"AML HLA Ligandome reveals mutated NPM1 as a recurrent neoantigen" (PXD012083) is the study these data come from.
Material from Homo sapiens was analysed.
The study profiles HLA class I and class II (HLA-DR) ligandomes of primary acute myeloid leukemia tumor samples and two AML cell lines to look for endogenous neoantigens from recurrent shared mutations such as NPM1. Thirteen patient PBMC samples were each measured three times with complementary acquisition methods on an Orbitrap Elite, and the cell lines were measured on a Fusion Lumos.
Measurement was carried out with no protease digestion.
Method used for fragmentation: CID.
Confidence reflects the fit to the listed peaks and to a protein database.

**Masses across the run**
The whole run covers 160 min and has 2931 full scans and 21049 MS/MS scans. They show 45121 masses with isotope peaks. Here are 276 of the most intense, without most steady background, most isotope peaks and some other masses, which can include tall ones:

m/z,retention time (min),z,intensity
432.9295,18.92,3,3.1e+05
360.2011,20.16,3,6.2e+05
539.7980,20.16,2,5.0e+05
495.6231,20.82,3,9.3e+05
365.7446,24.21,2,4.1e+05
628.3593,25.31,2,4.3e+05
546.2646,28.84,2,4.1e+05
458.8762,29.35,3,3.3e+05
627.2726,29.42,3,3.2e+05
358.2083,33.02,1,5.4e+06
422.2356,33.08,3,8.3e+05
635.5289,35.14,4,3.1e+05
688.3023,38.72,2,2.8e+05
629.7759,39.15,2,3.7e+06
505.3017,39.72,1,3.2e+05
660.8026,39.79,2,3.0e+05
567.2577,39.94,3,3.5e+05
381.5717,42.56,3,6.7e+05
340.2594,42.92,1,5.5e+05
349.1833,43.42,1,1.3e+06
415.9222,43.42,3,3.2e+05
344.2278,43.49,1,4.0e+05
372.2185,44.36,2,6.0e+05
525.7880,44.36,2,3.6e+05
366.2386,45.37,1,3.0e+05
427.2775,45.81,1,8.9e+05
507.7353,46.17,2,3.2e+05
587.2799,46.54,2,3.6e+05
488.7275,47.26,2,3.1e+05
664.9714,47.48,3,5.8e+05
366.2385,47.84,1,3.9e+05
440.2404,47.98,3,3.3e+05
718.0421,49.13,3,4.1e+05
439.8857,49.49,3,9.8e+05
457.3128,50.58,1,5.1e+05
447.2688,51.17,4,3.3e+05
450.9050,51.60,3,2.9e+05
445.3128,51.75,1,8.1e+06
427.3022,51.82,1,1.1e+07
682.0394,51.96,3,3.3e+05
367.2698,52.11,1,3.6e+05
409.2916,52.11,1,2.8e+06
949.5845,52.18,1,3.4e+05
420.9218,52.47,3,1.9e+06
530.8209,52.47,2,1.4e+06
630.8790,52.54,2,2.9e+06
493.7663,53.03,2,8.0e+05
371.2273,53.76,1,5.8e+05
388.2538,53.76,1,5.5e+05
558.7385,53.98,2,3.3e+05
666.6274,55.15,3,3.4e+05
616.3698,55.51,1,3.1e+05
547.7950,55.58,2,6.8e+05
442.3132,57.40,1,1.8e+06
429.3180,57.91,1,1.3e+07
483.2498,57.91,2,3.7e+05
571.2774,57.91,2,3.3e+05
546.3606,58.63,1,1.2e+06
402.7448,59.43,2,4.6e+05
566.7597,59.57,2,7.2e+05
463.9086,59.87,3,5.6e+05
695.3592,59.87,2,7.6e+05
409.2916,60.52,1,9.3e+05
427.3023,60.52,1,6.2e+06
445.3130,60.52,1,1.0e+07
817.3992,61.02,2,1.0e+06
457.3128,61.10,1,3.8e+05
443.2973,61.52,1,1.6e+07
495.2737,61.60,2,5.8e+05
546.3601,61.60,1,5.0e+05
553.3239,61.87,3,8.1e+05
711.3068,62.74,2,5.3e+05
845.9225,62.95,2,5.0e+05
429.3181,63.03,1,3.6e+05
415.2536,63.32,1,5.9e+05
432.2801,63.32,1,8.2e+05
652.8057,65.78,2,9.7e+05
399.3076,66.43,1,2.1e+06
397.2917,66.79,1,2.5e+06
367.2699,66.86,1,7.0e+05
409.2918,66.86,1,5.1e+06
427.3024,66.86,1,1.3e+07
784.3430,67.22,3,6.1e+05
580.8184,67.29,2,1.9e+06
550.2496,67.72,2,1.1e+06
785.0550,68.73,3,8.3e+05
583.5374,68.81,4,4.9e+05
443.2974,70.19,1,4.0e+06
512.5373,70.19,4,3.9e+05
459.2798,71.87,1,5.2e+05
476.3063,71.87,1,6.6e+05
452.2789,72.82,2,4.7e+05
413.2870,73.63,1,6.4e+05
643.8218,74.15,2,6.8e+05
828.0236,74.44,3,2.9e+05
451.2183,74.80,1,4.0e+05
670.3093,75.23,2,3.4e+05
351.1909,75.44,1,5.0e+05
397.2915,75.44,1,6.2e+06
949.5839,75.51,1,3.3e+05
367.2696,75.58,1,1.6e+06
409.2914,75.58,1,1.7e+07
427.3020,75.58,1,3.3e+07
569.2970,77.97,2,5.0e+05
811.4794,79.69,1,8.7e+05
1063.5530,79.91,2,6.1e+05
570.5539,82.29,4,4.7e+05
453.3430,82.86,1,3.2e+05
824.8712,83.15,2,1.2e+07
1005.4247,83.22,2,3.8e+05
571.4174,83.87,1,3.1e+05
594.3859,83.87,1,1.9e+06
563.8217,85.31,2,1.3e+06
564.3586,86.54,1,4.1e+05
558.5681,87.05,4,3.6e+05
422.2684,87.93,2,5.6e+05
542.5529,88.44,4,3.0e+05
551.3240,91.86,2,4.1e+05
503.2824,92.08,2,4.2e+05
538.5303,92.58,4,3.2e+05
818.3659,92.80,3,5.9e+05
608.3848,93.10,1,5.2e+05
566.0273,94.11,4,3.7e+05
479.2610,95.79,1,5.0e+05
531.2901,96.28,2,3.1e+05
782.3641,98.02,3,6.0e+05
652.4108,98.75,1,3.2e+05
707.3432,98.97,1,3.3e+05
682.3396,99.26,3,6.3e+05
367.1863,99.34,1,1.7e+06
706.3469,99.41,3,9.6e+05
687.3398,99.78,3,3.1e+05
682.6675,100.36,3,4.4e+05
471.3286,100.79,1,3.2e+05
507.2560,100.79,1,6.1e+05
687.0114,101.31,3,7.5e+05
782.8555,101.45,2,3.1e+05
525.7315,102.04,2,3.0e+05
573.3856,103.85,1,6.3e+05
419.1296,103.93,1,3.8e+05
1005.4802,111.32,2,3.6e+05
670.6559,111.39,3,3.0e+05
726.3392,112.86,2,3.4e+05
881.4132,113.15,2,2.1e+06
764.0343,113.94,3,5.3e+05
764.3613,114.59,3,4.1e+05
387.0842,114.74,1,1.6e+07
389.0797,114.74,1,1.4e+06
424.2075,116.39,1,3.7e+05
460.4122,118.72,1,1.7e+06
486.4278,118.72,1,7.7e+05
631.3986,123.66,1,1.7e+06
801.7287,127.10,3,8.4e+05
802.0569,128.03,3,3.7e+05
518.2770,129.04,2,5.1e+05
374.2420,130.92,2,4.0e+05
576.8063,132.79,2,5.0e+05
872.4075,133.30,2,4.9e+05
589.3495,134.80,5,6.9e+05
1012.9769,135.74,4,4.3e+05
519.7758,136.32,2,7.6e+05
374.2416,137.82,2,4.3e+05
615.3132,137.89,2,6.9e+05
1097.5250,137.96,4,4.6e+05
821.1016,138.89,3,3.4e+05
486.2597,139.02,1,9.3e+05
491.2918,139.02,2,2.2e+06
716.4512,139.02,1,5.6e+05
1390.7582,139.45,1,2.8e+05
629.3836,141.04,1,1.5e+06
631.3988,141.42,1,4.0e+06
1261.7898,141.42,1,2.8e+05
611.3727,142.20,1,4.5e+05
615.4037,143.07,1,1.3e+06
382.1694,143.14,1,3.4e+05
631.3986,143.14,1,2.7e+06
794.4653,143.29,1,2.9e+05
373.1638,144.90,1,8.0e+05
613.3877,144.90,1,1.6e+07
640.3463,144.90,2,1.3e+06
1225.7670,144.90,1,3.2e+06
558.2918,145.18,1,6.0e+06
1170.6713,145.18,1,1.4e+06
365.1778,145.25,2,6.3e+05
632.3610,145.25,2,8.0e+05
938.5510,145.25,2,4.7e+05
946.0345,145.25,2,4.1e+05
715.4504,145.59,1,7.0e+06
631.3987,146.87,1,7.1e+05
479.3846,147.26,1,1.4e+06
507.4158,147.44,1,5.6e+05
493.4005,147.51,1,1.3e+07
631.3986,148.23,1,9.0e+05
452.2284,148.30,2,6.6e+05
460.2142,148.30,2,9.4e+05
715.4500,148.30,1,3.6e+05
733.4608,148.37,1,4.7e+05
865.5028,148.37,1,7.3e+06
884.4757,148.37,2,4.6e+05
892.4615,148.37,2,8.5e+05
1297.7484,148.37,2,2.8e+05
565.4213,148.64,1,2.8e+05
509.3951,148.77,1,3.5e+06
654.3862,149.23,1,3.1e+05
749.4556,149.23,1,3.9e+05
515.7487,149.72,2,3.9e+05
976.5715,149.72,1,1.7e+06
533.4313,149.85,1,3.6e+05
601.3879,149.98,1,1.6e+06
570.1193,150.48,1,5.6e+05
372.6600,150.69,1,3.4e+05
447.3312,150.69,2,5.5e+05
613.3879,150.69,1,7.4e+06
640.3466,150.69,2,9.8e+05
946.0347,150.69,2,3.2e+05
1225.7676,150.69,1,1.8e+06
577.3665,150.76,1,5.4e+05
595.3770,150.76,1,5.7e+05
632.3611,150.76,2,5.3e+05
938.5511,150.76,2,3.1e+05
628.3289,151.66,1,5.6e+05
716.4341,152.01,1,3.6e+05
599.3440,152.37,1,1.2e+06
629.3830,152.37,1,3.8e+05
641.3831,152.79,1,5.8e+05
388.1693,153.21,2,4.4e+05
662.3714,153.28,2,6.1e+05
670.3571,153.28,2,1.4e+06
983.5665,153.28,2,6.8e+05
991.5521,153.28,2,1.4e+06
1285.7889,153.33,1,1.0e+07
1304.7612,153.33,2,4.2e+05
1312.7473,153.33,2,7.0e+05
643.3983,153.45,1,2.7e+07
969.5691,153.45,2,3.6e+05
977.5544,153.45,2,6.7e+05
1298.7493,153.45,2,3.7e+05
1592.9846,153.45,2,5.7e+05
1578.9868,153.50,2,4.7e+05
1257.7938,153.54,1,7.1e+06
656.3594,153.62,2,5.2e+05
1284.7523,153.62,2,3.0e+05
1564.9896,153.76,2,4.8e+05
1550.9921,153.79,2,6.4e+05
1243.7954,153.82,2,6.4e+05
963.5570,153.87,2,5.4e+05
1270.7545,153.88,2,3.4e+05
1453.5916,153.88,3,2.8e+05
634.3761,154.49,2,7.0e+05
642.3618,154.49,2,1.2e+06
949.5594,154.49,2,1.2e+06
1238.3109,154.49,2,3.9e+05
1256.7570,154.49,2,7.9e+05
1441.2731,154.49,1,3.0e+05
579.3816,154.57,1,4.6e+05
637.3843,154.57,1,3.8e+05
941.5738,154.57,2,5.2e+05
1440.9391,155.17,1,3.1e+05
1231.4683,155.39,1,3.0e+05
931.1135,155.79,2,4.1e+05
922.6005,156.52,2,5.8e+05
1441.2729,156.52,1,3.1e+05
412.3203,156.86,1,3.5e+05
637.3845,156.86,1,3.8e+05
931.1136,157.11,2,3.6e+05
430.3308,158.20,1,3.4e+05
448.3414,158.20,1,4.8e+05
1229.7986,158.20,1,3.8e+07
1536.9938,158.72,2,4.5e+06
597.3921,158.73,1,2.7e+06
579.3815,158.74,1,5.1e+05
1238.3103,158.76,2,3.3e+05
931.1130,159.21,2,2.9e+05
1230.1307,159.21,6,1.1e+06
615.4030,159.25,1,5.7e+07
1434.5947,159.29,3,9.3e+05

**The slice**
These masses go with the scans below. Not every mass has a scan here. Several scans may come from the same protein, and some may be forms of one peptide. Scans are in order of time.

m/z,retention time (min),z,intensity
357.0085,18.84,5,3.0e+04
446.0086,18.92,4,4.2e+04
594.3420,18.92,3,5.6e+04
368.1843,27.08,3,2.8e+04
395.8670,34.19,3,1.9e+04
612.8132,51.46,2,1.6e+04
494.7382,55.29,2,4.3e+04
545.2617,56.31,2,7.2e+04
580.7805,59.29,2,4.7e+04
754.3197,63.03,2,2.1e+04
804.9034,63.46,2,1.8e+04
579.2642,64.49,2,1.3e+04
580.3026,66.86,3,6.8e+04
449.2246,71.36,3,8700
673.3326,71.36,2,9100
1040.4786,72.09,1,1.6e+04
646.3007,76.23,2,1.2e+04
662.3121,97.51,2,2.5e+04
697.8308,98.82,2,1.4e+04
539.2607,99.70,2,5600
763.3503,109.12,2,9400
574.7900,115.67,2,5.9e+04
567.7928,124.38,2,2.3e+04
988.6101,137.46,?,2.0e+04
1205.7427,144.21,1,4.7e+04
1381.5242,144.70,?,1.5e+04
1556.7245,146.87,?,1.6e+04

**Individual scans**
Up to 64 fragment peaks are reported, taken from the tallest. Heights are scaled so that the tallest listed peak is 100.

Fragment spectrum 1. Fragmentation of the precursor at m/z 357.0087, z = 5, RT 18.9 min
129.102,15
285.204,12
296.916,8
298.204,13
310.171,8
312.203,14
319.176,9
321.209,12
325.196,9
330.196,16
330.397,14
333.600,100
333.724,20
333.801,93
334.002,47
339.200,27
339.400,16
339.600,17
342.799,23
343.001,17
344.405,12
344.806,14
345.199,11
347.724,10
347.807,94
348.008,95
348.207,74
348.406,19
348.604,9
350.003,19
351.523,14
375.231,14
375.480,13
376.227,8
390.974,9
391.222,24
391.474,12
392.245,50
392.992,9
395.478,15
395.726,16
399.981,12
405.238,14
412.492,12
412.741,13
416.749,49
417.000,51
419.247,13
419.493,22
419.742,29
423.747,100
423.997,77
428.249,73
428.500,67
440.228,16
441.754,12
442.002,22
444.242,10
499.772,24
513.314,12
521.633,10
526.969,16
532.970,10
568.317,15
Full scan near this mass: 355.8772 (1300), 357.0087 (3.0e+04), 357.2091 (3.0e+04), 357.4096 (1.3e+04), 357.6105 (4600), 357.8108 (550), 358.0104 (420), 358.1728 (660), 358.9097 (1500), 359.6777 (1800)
Interpretation: [-17.0265]-QTARKSTGGKAPRKQLA (high, 90%)
Peaks accounted for: 392.245 is y7^2, 499.772 is b10^2, 526.969 is b15^3, 440.228 is b4, 568.317 is b5, 405.238 is y12^3, 513.314 is y10^2, 319.176 is b6-H2O^2, 376.227 is y11^3

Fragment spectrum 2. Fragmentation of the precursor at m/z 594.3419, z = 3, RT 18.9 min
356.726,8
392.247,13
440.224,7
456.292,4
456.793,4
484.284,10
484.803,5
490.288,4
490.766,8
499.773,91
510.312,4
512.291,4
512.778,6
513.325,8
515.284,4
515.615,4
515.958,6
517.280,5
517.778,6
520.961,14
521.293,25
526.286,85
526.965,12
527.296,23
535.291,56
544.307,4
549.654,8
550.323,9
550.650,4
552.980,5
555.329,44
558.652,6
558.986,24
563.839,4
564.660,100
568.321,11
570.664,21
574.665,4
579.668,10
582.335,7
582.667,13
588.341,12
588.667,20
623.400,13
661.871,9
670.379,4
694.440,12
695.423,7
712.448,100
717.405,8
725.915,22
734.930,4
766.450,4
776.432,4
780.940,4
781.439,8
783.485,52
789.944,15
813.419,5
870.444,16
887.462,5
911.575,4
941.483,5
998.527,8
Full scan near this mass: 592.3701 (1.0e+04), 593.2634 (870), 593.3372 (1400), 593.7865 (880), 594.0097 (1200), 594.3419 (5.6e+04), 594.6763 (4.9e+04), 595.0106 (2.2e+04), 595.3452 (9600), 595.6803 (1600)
The same neutral mass as scan 1, in a different charge state and at about the same time. The peaks in common include scan 1's b4, b5, b10^2 and y7^2.
Interpretation: [-17.0265]-QTARKSTGGKAPRKQLA (very high, 99%)
Peaks accounted for: 712.448 is y6, 499.773 is b10^2, 526.286 is b11-H2O^2, 535.291 is b11^2, 783.485 is y7, 555.329 is y11-NH3^2, 725.915 is b14^2, 588.667 is prec-NH3^3, 870.444 is b9, 789.944 is b15^2, 623.400 is int. PRKQL, 392.247 is y7^2, 588.341 is prec-H2O^3, 568.321 is b5, 661.871 is b13^2, 356.726 is y6^2, 781.439 is b15-NH3^2, 998.527 is b10, 717.405 is b14-NH3^2, 490.766 is b10-H2O^2, 695.423 is y6-NH3, 440.224 is b4, 813.419 is b8, 484.803 is y9^2, 911.575 is y8, 456.793 is y8^2+i, 766.450 is y7-NH3, 563.839 is y11^2, 456.292 is y8^2, 780.940 is b15-H2O^2, 510.312 is int. PRKQ

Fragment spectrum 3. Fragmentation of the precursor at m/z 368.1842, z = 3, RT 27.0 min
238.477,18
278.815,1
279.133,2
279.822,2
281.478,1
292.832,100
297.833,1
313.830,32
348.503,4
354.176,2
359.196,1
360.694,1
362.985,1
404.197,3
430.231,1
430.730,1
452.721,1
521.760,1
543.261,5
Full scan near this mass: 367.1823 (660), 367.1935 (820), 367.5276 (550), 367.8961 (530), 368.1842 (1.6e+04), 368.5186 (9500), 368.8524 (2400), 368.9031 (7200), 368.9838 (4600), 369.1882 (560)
Interpretation: [-17.0265]-QDRRERPY (high, 90%)
Peaks accounted for: 292.832 is y6^3, 404.197 is b6-NH3^2, 279.133 is y2, 452.721 is b7-NH3^2, 360.694 is y5^2, 430.730 is y6-NH3^2+i, 430.231 is y6-NH3^2

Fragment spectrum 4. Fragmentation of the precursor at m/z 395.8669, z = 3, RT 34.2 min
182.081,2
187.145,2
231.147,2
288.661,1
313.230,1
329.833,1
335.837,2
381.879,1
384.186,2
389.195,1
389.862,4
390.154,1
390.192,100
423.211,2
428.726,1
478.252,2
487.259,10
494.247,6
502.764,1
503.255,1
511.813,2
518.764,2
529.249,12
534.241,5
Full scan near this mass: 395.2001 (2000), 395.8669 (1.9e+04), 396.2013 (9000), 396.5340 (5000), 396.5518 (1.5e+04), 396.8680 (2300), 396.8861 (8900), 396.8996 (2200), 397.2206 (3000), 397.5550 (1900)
Interpretation: KDPRSPDAAGAT (high, 90%)
Peaks accounted for: 390.192 is y5, 529.249 is y11^2, 389.862 is prec-H2O^3, 423.211 is y9^2

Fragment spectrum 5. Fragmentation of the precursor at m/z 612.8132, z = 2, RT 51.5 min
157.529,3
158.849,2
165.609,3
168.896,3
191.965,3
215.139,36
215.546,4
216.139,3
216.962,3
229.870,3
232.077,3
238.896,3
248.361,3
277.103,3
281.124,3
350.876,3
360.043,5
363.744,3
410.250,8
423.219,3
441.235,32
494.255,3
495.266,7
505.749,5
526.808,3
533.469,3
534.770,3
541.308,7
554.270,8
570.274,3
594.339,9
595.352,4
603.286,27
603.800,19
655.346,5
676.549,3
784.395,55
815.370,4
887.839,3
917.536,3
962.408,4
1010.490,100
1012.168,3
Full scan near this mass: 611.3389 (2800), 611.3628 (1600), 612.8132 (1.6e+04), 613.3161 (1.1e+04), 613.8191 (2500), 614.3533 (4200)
Interpretation: RGPVSGTEPEPV (high, 90%)
Peaks accounted for: 1010.490 is b10, 784.395 is b8, 215.139 is y2, 441.235 is y4, 603.800 is prec-H2O^2, 554.270 is b11^2, 410.250 is b4, 655.346 is b7, 505.749 is b10^2, 815.370 is y8, 570.274 is y5, 423.219 is y4-H2O

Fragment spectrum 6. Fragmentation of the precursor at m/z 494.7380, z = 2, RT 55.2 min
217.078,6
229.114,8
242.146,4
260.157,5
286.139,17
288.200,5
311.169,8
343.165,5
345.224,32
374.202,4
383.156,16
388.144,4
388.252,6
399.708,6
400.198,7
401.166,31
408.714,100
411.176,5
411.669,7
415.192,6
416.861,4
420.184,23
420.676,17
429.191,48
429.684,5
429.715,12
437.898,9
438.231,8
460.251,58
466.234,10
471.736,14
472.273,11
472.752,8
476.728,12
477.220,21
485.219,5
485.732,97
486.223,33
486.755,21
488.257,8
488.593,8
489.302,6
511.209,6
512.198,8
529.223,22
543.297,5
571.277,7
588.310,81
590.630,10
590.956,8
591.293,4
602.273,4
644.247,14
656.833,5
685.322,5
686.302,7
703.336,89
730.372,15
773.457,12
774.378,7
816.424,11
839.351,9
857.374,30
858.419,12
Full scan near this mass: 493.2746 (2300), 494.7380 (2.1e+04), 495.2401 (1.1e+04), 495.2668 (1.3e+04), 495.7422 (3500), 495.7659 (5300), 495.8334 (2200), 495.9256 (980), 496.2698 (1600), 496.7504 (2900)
Interpretation: GDLDQDGRI (very high, 99%)
Peaks accounted for: 408.714 is y7^2, 485.732 is prec-H2O^2, 703.336 is y6, 588.310 is y5, 460.251 is y4, 429.191 is b8^2, 486.223 is prec-NH3^2, 345.224 is y3, 401.166 is b4, 857.374 is b8, 420.184 is b8-H2O^2, 529.223 is b5, 420.676 is b8-NH3^2, 286.139 is b3, 383.156 is b4-H2O, 644.247 is b6, 816.424 is y7, 512.198 is b5-NH3, 571.277 is y5-NH3, 400.198 is y7-NH3^2, 399.708 is y7-H2O^2, 685.322 is y6-H2O, 343.165 is y6-H2O^2, 288.200 is y2

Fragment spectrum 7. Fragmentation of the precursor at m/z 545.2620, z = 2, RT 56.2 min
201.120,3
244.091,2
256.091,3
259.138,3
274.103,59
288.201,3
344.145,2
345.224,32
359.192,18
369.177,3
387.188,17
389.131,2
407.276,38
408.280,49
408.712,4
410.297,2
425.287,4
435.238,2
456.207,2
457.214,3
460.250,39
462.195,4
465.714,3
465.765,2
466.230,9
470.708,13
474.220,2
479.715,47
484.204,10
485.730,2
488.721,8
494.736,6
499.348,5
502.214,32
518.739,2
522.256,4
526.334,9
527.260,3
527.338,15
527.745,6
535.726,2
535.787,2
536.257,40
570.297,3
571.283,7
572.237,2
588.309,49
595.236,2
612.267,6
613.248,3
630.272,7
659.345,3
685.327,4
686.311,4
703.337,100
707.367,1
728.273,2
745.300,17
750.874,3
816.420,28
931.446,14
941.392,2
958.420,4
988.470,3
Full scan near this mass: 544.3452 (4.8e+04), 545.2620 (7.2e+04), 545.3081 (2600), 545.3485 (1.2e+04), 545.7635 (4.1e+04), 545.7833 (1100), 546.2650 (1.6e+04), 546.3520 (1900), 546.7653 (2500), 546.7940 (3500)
Against scan 6, this peptide measures about 101.05 Da heavier. Shared peaks include scan 6's y2, y3, y4, y5, y6, y7 and y7^2. Shifted by that mass: that scan's b3 to 387.188 (b4 here), b4 to 502.214 (b5 here), b5 to 630.272 (b6 here), b6 to 745.300 (b7 here), b8 to 958.420 (b9 here).
Interpretation: TGDLDQDGRI (very high, 99%)
Peaks accounted for: 703.337 is y6, 274.103 is b3, 588.309 is y5, 479.715 is b9^2, 536.257 is prec-H2O^2, 460.250 is y4, 345.224 is y3, 502.214 is b5, 816.420 is y7, 359.192 is a4, 745.300 is b7, 387.188 is b4, 931.446 is y8, 470.708 is b9-H2O^2, 484.204 is b5-H2O, 466.230 is y8^2, 630.272 is b6, 571.283 is y5-NH3, 494.736 is y9^2, 612.267 is b6-H2O, 408.712 is y7^2, 685.327 is y6-H2O, 958.420 is b9, 686.311 is y6-NH3, 256.091 is b3-H2O, 613.248 is b6-NH3, 369.177 is b4-H2O, 457.214 is int. QDGR, 288.201 is y2, 988.470 is y9, 570.297 is y5-H2O, 485.730 is y9-H2O^2, 941.392 is b9-NH3, 728.273 is b7-NH3, 244.091 is int. DQ, 474.220 is a5, 344.145 is int. DLD

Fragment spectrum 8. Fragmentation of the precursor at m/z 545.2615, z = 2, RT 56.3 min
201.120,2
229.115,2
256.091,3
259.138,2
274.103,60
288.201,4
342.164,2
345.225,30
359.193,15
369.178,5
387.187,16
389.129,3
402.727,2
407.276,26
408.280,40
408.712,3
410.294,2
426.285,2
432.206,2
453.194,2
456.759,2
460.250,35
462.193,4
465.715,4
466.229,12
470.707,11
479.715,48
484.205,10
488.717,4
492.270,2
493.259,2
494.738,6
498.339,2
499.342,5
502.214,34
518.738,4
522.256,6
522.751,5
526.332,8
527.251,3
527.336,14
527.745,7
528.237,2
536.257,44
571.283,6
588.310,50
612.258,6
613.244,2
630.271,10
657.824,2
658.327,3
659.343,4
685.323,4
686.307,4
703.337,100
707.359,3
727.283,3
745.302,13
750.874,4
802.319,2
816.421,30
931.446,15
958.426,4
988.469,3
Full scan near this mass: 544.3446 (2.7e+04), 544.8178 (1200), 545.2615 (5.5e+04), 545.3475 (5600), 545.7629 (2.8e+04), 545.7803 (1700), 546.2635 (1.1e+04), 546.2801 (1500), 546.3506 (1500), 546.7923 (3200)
Same precursor as scan 7 and at about the same time. Shared peaks include scan 7's y5, y6, y7, y7^2, y8, y8^2, y9 and y9^2.
Interpretation: TGDLDQDGRI (very high, 99%)
Peaks accounted for: 703.337 is y6, 274.103 is b3, 588.310 is y5, 479.715 is b9^2, 536.257 is prec-H2O^2, 460.250 is y4, 502.214 is b5, 816.421 is y7, 345.225 is y3, 387.187 is b4, 359.193 is a4, 931.446 is y8, 745.302 is b7, 466.229 is y8^2, 470.707 is b9-H2O^2, 484.205 is b5-H2O, 630.271 is b6, 494.738 is y9^2, 612.258 is b6-H2O, 571.283 is y5-NH3, 369.178 is b4-H2O, 685.323 is y6-H2O, 686.307 is y6-NH3, 288.201 is y2, 958.426 is b9, 988.469 is y9, 727.283 is b7-H2O, 408.712 is y7^2, 256.091 is b3-H2O, 802.319 is b8, 613.244 is b6-NH3

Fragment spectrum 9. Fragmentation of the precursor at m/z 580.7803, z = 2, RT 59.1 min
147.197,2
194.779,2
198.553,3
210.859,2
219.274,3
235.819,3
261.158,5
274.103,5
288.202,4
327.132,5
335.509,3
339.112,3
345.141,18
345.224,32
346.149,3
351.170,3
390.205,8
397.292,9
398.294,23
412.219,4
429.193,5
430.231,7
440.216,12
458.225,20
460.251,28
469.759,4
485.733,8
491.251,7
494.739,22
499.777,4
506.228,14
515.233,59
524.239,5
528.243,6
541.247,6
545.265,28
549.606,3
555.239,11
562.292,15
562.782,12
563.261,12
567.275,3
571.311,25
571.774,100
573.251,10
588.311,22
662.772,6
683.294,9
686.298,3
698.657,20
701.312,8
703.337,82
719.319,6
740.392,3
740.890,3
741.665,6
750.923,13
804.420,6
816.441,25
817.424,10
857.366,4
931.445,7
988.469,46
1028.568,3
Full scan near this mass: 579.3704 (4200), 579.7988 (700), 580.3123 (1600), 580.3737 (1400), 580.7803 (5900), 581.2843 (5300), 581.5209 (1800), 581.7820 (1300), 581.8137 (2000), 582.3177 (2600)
Compared with scan 7, this peptide measures about 71.04 Da heavier. The peaks in common include scan 7's y2, y3, y4, y5, y6, y8, y9 and y9^2. Moved by the same mass, divided by the ion's charge: that scan's b3 to 345.141 (b4 here), b4 to 458.225 (b5 here), b5 to 573.251 (b6 here), b6 to 701.312 (b7 here), b9^2 to 515.233 (b10^2 here).
Interpretation: ATGDLDQDGRI (very high, 99%)
Peaks accounted for: 571.774 is prec-H2O^2, 703.337 is y6, 515.233 is b10^2, 988.469 is y9, 345.224 is y3, 545.265 is y10^2, 460.251 is y4, 494.739 is y9^2, 588.311 is y5, 458.225 is b5, 345.141 is b4, 506.228 is b10-H2O^2, 440.216 is b5-H2O, 555.239 is b6-H2O, 573.251 is b6, 683.294 is b7-H2O, 701.312 is b7, 485.733 is y9-H2O^2, 430.231 is a5, 931.445 is y8, 327.132 is b4-H2O, 274.103 is int. TGD, 288.202 is y2

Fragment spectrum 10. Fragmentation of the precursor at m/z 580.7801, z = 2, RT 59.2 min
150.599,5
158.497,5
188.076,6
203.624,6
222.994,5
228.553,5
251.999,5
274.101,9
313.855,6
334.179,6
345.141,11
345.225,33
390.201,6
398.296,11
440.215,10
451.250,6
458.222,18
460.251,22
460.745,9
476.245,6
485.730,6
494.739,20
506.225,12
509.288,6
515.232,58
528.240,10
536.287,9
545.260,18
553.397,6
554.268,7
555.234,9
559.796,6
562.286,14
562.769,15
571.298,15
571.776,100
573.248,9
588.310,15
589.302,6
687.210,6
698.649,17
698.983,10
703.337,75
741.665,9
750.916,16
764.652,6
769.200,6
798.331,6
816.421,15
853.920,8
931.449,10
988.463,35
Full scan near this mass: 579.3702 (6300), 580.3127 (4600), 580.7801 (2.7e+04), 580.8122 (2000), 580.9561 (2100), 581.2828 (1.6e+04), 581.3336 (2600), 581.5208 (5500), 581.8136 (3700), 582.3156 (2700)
Same precursor as scan 9 and at about the same time. The peaks in common include that scan's y3, y4, y5, y6, y8, y9, y9^2 and y10^2.
Interpretation: ATGDLDQDGRI (very high, 99%)
Peaks accounted for: 571.776 is prec-H2O^2, 703.337 is y6, 515.232 is b10^2, 988.463 is y9, 345.225 is y3, 460.251 is y4, 494.739 is y9^2, 458.222 is b5, 545.260 is y10^2, 588.310 is y5, 816.421 is y7, 506.225 is b10-H2O^2, 345.141 is b4, 931.449 is y8, 440.215 is b5-H2O, 274.101 is int. TGD, 555.234 is b6-H2O, 573.248 is b6, 798.331 is b8-H2O, 485.730 is y9-H2O^2

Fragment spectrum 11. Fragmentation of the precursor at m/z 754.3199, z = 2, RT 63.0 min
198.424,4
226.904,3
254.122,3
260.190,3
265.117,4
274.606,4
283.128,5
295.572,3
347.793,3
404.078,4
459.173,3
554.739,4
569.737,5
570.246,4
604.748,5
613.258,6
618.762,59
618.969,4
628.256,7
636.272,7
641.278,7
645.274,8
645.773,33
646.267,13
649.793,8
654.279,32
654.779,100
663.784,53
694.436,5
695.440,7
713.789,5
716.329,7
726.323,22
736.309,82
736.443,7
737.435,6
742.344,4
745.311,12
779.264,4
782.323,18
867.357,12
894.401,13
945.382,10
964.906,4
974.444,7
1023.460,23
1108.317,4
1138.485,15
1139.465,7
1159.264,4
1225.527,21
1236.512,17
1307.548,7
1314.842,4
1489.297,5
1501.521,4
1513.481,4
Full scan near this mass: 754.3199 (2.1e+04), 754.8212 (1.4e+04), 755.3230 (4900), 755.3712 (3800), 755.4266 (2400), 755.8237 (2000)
Interpretation: AEAPGHYPAEDSTY (very high, 99%)
Peaks accounted for: 654.779 is b13-H2O^2, 618.762 is y11^2, 663.784 is b13^2, 654.279 is y12^2, 1023.460 is b10, 726.323 is b7, 1225.527 is b12, 782.323 is y7, 1236.512 is y11, 1138.485 is b11, 894.401 is b9, 745.311 is prec-H2O^2, 945.382 is y8, 645.274 is y12-H2O^2, 1139.465 is y10, 1307.548 is y12, 613.258 is b12^2, 569.737 is b11^2, 283.128 is y2, 570.246 is y10^2, 265.117 is y2-H2O

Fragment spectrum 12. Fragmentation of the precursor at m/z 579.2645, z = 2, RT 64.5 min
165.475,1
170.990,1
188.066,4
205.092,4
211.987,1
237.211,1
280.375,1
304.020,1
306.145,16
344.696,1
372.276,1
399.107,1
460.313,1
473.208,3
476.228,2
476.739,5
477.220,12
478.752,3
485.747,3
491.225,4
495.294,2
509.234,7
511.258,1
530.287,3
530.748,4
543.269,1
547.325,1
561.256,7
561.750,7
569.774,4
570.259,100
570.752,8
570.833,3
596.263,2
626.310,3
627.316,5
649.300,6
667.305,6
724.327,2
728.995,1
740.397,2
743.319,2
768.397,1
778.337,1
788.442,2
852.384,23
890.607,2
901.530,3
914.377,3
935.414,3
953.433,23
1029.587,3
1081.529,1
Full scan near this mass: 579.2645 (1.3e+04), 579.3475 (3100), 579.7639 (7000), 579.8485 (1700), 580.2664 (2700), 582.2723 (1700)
Interpretation: HEIESAGQTW (very high, 99%)
Peaks accounted for: 570.259 is prec-H2O^2, 852.384 is b8, 953.433 is b9, 306.145 is y2, 477.220 is b9^2, 570.752 is prec-NH3^2, 509.234 is b4, 649.300 is y6, 667.305 is b6, 491.225 is y4, 935.414 is b9-H2O, 596.263 is b5, 724.327 is b7, 778.337 is y7

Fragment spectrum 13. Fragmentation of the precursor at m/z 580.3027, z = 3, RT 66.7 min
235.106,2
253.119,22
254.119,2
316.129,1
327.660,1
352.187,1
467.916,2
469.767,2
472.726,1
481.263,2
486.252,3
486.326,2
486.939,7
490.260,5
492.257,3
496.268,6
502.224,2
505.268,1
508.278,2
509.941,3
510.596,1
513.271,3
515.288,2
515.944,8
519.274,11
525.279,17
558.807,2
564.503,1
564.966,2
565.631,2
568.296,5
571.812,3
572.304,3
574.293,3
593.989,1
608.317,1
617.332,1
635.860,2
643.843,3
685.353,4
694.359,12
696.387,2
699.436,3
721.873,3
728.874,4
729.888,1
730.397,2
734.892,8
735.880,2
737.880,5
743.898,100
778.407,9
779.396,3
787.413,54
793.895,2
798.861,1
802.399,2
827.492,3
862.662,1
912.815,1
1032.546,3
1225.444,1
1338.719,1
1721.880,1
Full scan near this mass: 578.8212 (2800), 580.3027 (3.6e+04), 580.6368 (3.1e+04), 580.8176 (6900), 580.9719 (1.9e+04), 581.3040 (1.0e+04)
Interpretation: TDRETGKLKGEATVSF (high, 90%)
Peaks accounted for: 743.898 is b14^2, 787.413 is b15^2, 253.119 is y2, 694.359 is b13^2, 778.407 is b15-H2O^2, 734.892 is b14-H2O^2, 685.353 is b13-H2O^2, 643.843 is b12^2, 508.278 is y14^3, 515.288 is b9^2, 235.106 is y2-H2O, 502.224 is b4, 352.187 is y3, 608.317 is b11^2

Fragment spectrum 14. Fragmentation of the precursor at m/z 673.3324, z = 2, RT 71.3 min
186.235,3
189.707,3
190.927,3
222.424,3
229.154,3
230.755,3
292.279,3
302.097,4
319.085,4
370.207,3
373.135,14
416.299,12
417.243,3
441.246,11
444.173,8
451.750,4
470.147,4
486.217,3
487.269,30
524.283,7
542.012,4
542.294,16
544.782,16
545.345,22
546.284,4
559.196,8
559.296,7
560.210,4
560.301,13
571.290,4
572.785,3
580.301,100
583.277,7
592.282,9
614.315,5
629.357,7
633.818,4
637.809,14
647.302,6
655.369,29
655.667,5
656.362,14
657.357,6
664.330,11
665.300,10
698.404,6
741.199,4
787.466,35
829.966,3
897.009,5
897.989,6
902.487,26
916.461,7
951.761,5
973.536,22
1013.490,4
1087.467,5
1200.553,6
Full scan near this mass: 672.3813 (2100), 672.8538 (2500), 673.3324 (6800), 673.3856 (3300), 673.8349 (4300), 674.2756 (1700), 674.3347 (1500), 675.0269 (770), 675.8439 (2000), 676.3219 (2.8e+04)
Interpretation: ADADADLEERLK (very high, 99%)
Peaks accounted for: 580.301 is y10^2, 787.466 is y6, 487.269 is y8^2, 902.487 is y7, 973.536 is y8, 545.345 is y4, 544.782 is y9^2, 656.362 is y5-H2O, 373.135 is b4, 637.809 is y11^2, 416.299 is y3, 664.330 is prec-H2O^2, 444.173 is b5, 559.196 is b6, 657.357 is y5-NH3, 571.290 is y10-H2O^2, 302.097 is int. DAD, 451.750 is y7^2

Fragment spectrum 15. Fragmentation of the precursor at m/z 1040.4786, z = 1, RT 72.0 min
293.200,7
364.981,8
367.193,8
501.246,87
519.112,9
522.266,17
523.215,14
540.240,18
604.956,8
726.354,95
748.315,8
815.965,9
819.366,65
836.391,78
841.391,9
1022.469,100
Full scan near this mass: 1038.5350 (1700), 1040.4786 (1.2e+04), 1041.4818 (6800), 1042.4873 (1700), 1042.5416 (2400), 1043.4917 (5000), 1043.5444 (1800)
Interpretation: QADPQPQAW (very high, 99%)
Peaks accounted for: 1022.469 is prec-H2O, 726.354 is y6, 501.246 is y4, 836.391 is b8, 819.366 is b8-NH3, 540.240 is b5, 522.266 is int. PQPQA, 523.215 is b5-NH3, 841.391 is y7, 748.315 is b7-NH3

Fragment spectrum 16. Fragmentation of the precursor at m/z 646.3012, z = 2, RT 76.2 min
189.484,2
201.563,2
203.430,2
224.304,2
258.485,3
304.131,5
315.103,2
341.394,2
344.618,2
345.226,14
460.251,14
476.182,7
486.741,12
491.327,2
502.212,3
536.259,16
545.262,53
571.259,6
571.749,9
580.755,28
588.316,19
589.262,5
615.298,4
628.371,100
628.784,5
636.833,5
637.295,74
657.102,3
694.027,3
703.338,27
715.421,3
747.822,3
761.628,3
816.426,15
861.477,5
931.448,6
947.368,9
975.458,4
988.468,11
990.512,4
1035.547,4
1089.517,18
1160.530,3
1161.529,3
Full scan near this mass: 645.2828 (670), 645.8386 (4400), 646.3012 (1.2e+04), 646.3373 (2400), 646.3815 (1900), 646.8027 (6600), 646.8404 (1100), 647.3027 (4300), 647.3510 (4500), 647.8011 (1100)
Compared with scan 9, the neutral mass is about 131.04 Da heavier. Recurring here: that scan's y3, y4, y5, y6, y8, y9 and y10^2. Moved by the same mass, divided by the ion's charge: scan 9's b4 to 476.182 (b5 here), b5 to 589.262 (b6 here), b10^2 to 580.755 (b11^2 here).
Interpretation: MATGDLDQDGRI (very high, 99%)
Peaks accounted for: 637.295 is prec-H2O^2, 545.262 is y10^2, 580.755 is b11^2, 703.338 is y6, 588.316 is y5, 1089.517 is y10, 536.259 is y10-H2O^2, 816.426 is y7, 345.226 is y3, 460.251 is y4, 988.468 is y9, 947.368 is b9, 571.749 is b11-H2O^2, 476.182 is b5, 931.448 is y8, 571.259 is b6-H2O, 304.131 is b3, 589.262 is b6

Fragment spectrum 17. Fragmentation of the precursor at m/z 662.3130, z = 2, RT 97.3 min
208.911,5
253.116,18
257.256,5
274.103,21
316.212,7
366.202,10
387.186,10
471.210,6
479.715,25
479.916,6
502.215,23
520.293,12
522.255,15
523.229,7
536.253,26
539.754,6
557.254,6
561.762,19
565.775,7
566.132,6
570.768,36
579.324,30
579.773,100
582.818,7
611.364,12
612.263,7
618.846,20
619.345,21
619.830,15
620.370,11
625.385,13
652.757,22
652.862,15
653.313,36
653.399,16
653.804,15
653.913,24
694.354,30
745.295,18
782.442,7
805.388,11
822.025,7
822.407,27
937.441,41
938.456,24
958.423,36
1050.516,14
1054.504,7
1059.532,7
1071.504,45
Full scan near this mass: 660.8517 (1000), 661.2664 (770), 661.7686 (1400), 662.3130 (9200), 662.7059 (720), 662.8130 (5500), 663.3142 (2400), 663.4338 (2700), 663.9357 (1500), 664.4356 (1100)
Compared with scan 7, this peptide measures about 234.10 Da heavier. The peaks in common include scan 7's b3, b4, b5, b7, b9 and b9^2. Shifted by that mass: scan 7's y3 to 579.324 (y5 here), y4 to 694.354 (y6 here), y5 to 822.407 (y7 here), y6 to 937.441 (y8 here), y7 to 1050.516 (y9 here).
Interpretation: TGDLDQDGRISF (very high, 99%)
Peaks accounted for: 579.773 is b11^2, 1071.504 is b10, 937.441 is y8, 653.313 is prec-H2O^2, 958.423 is b9, 570.768 is b11-H2O^2, 694.354 is y6, 579.324 is y5, 822.407 is y7, 536.253 is b10^2, 479.715 is b9^2, 502.215 is b5, 274.103 is b3, 253.116 is y2, 745.295 is b7, 653.804 is prec-NH3^2, 1050.516 is y9, 805.388 is y7-NH3, 387.186 is b4, 366.202 is y3, 612.263 is b6-H2O

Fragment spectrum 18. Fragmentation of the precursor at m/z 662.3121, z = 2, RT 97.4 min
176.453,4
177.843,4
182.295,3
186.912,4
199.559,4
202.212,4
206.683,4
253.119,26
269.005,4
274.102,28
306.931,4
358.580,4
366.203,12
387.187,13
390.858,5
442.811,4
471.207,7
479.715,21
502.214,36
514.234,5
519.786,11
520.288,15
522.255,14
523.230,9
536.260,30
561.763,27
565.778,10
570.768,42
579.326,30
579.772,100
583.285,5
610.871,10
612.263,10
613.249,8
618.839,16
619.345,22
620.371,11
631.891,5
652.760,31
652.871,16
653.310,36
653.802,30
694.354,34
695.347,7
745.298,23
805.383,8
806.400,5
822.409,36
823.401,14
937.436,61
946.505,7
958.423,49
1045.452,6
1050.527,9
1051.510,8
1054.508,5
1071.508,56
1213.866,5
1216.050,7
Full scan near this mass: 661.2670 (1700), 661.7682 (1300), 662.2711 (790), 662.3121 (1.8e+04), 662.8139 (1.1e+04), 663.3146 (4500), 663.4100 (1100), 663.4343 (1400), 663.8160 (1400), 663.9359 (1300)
Same precursor as scan 17 and at about the same time. Recurring here: that scan's b11^2, y2, y3, y5, y6, y7, y8 and y9.
Interpretation: TGDLDQDGRISF (very high, 99%)
Peaks accounted for: 579.772 is b11^2, 937.436 is y8, 1071.508 is b10, 958.423 is b9, 570.768 is b11-H2O^2, 502.214 is b5, 653.310 is prec-H2O^2, 822.409 is y7, 694.354 is y6, 653.802 is prec-NH3^2, 536.260 is b10^2, 579.326 is y5, 274.102 is b3, 253.119 is y2, 745.298 is b7, 479.715 is b9^2, 387.187 is b4, 366.203 is y3, 612.263 is b6-H2O, 1050.527 is y9, 805.383 is y7-NH3, 613.249 is b6-NH3, 471.207 is b9-NH3^2, 583.285 is y10^2

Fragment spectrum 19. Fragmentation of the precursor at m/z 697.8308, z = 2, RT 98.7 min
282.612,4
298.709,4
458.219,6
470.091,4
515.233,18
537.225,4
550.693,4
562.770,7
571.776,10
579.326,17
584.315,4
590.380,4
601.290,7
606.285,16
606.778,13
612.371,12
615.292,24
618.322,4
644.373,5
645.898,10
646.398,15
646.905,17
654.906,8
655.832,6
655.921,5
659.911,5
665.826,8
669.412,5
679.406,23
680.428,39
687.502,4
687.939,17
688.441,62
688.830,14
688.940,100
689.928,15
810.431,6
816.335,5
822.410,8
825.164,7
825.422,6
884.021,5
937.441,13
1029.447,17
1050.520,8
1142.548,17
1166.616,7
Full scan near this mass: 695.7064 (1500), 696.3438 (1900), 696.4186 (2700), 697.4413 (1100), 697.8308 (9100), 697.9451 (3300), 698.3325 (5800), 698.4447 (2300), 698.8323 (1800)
Compared with scan 17, the neutral mass is about 71.04 Da heavier. The peaks in common include scan 17's y5, y7, y8 and y9. Shifted by that mass, divided by the ion's charge: scan 17's b4 to 458.219 (b5 here), b7 to 816.335 (b8 here), b9 to 1029.447 (b10 here), b9^2 to 515.233 (b10^2 here), b10 to 1142.548 (b11 here).
Interpretation: ATGDLDQDGRISF (very high, 99%)
Peaks accounted for: 615.292 is b12^2, 515.233 is b10^2, 1029.447 is b10, 579.326 is y5, 1142.548 is b11, 606.285 is b12-H2O^2, 688.830 is prec-H2O^2, 606.778 is b12-NH3^2, 937.441 is y8, 571.776 is b11^2, 822.410 is y7, 1050.520 is y9, 562.770 is b11-H2O^2, 458.219 is b5, 816.335 is b8

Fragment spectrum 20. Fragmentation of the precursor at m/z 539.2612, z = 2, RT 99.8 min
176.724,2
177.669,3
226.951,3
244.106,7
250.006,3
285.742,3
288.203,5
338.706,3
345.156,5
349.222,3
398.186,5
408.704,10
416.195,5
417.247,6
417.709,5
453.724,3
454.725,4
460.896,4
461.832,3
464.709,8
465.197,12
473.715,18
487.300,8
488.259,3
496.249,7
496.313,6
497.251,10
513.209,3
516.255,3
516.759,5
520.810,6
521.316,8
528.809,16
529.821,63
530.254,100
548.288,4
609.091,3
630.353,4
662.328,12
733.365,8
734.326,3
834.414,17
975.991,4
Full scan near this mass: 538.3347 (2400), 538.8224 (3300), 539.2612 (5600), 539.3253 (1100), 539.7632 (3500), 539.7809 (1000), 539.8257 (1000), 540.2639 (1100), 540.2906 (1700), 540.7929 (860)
Interpretation: GWTANMERI (very high, 99%)
Peaks accounted for: 530.254 is prec-H2O^2, 473.715 is b8^2, 834.414 is y7, 465.197 is b8-NH3^2, 662.328 is y5, 408.704 is y7-H2O^2, 464.709 is b8-H2O^2, 733.365 is y6, 244.106 is b2, 417.247 is y3, 417.709 is y7^2, 345.156 is b3, 398.186 is b4-H2O, 288.203 is y2, 416.195 is b4, 548.288 is y4, 513.209 is b5-NH3

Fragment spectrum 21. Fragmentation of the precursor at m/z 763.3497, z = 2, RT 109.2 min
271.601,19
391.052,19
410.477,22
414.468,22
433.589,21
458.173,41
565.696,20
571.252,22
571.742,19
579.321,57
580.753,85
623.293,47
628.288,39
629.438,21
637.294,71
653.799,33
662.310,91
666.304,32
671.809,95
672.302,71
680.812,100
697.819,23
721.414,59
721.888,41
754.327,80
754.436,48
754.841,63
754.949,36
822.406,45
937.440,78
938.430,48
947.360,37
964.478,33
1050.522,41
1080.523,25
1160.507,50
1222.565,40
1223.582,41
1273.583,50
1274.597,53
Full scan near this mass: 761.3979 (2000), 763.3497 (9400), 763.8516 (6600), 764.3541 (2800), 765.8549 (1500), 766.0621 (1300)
Relative to scan 19, the neutral mass is about 131.04 Da heavier. Recurring here: that scan's y5, y7, y8 and y9. Moved by the same mass, divided by the ion's charge: that scan's b8 to 947.360 (b9 here), b10 to 1160.507 (b11 here), b10^2 to 580.753 (b11^2 here), b11 to 1273.583 (b12 here), b11^2 to 637.294 (b12^2 here).
Interpretation: MATGDLDQDGRISF (very high, 99%)
Peaks accounted for: 680.812 is b13^2, 671.809 is b13-H2O^2, 662.310 is y12^2, 580.753 is b11^2, 937.440 is y8, 672.302 is b13-NH3^2, 637.294 is b12^2, 754.841 is prec-NH3^2, 579.321 is y5, 1274.597 is b12+i, 1273.583 is b12, 1160.507 is b11, 822.406 is y7, 1050.522 is y9, 458.173 is b5-H2O, 1222.565 is y11, 628.288 is b12-H2O^2, 947.360 is b9, 653.799 is y12-NH3^2, 697.819 is y13^2, 571.252 is b6-H2O, 571.742 is b11-H2O^2

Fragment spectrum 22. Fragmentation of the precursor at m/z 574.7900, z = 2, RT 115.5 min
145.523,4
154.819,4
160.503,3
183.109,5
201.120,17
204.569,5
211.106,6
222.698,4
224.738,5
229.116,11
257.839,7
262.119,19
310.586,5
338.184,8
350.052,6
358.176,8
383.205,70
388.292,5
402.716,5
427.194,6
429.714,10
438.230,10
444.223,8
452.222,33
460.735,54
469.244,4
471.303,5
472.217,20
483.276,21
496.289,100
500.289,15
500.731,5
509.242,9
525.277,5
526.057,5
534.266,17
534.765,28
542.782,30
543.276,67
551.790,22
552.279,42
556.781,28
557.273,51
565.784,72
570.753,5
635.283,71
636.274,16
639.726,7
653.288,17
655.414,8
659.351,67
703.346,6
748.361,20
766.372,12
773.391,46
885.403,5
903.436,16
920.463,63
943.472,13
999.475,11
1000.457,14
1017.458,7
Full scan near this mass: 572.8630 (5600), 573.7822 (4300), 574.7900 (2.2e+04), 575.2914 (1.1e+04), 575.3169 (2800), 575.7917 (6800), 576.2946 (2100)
Interpretation: EVFNYIHNI (very high, 99%)
Peaks accounted for: 496.289 is y4, 565.784 is prec-H2O^2, 635.283 is b5-H2O, 383.205 is y3, 659.351 is y5, 920.463 is y7, 460.735 is y7^2, 773.391 is y6, 452.222 is b7^2, 472.217 is b4-H2O, 748.361 is b6-H2O, 262.119 is int. FN, 653.288 is b5, 201.120 is a2, 636.274 is b5-NH3, 903.436 is b7, 1000.457 is b8-NH3, 766.372 is b6, 229.116 is b2, 999.475 is b8-H2O, 509.242 is b8^2, 358.176 is b3-H2O, 211.106 is b2-H2O, 500.731 is b8-NH3^2

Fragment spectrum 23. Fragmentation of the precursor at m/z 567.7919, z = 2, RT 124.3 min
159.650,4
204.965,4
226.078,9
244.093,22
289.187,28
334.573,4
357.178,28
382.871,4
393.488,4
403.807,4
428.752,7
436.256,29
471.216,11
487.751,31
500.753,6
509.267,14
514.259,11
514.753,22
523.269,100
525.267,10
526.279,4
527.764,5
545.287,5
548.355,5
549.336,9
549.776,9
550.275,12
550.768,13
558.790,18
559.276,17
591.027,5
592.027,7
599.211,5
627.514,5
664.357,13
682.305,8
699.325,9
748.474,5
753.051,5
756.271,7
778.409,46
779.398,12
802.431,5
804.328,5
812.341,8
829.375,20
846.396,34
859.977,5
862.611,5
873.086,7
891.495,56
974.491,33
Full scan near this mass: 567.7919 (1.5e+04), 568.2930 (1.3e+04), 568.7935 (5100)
Interpretation: NELNDLFKAA (very high, 99%)
Peaks accounted for: 523.269 is b9^2, 891.495 is y8, 778.409 is y7, 846.396 is b7, 974.491 is b8, 487.751 is b8^2, 436.256 is y4, 357.178 is b3, 289.187 is y3, 514.753 is b9-NH3^2, 244.093 is b2, 829.375 is b7-NH3, 558.790 is prec-H2O^2, 559.276 is prec-NH3^2, 664.357 is y6, 514.259 is b9-H2O^2, 471.216 is b4, 549.336 is y5, 699.325 is b6, 682.305 is b6-NH3

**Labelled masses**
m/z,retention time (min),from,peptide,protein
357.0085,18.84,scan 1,[-17.0265]-QTARKSTGGKAPRKQLA,H3-3A (or a close relative)
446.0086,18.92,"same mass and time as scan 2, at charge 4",[-17.0265]-QTARKSTGGKAPRKQLA,H3-3A (or a close relative)
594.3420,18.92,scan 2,[-17.0265]-QTARKSTGGKAPRKQLA,H3-3A (or a close relative)
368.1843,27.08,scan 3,[-17.0265]-QDRRERPY,FUS
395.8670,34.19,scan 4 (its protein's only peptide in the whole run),KDPRSPDAAGAT,GGT7 (rests on one peptide)
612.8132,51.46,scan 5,RGPVSGTEPEPV,CTTN
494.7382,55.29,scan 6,GDLDQDGRI,LCP1
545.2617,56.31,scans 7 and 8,TGDLDQDGRI,LCP1
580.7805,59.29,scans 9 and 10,ATGDLDQDGRI,LCP1
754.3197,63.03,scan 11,AEAPGHYPAEDSTY,CTTN
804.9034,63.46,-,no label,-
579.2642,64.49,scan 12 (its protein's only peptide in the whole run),HEIESAGQTW,PPHLN1 (rests on one peptide)
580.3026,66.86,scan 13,TDRETGKLKGEATVSF,FUS
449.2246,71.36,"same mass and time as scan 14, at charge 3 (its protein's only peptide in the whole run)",ADADADLEERLK,CHMP2A (rests on one peptide)
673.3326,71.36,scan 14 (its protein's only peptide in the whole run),ADADADLEERLK,CHMP2A (rests on one peptide)
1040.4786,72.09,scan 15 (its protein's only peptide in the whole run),QADPQPQAW,KANK2 (rests on one peptide)
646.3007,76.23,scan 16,MATGDLDQDGRI,LCP1
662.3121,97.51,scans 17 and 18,TGDLDQDGRISF,LCP1
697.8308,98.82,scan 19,ATGDLDQDGRISF,LCP1
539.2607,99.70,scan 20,GWTANMERI,HSP90AB1 (or a close relative)
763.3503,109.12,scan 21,MATGDLDQDGRISF,LCP1
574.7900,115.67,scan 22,EVFNYIHNI,VPS8
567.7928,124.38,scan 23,NELNDLFKAA,LCP1
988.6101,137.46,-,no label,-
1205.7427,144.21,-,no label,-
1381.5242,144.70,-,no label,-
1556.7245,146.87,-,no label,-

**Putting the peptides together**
- Scans 3 and 13: 2 peptides of RNA-binding protein FUS (FUS, P35637). These scans cover residues 326-341 and 519-526 of its 526 residues.
- Scans 5 and 11: 2 peptides of Src substrate cortactin (CTTN, Q14247). These scans cover residues 434-445 and 473-486 of its 550 residues.
- Scans 6, 7, 8, 9, 10, 16, 17, 18, 19, 21 and 23: 8 peptides of Plastin-2 (LCP1, P13796). These scans cover residues 32-41 and 58-71 of its 627 residues.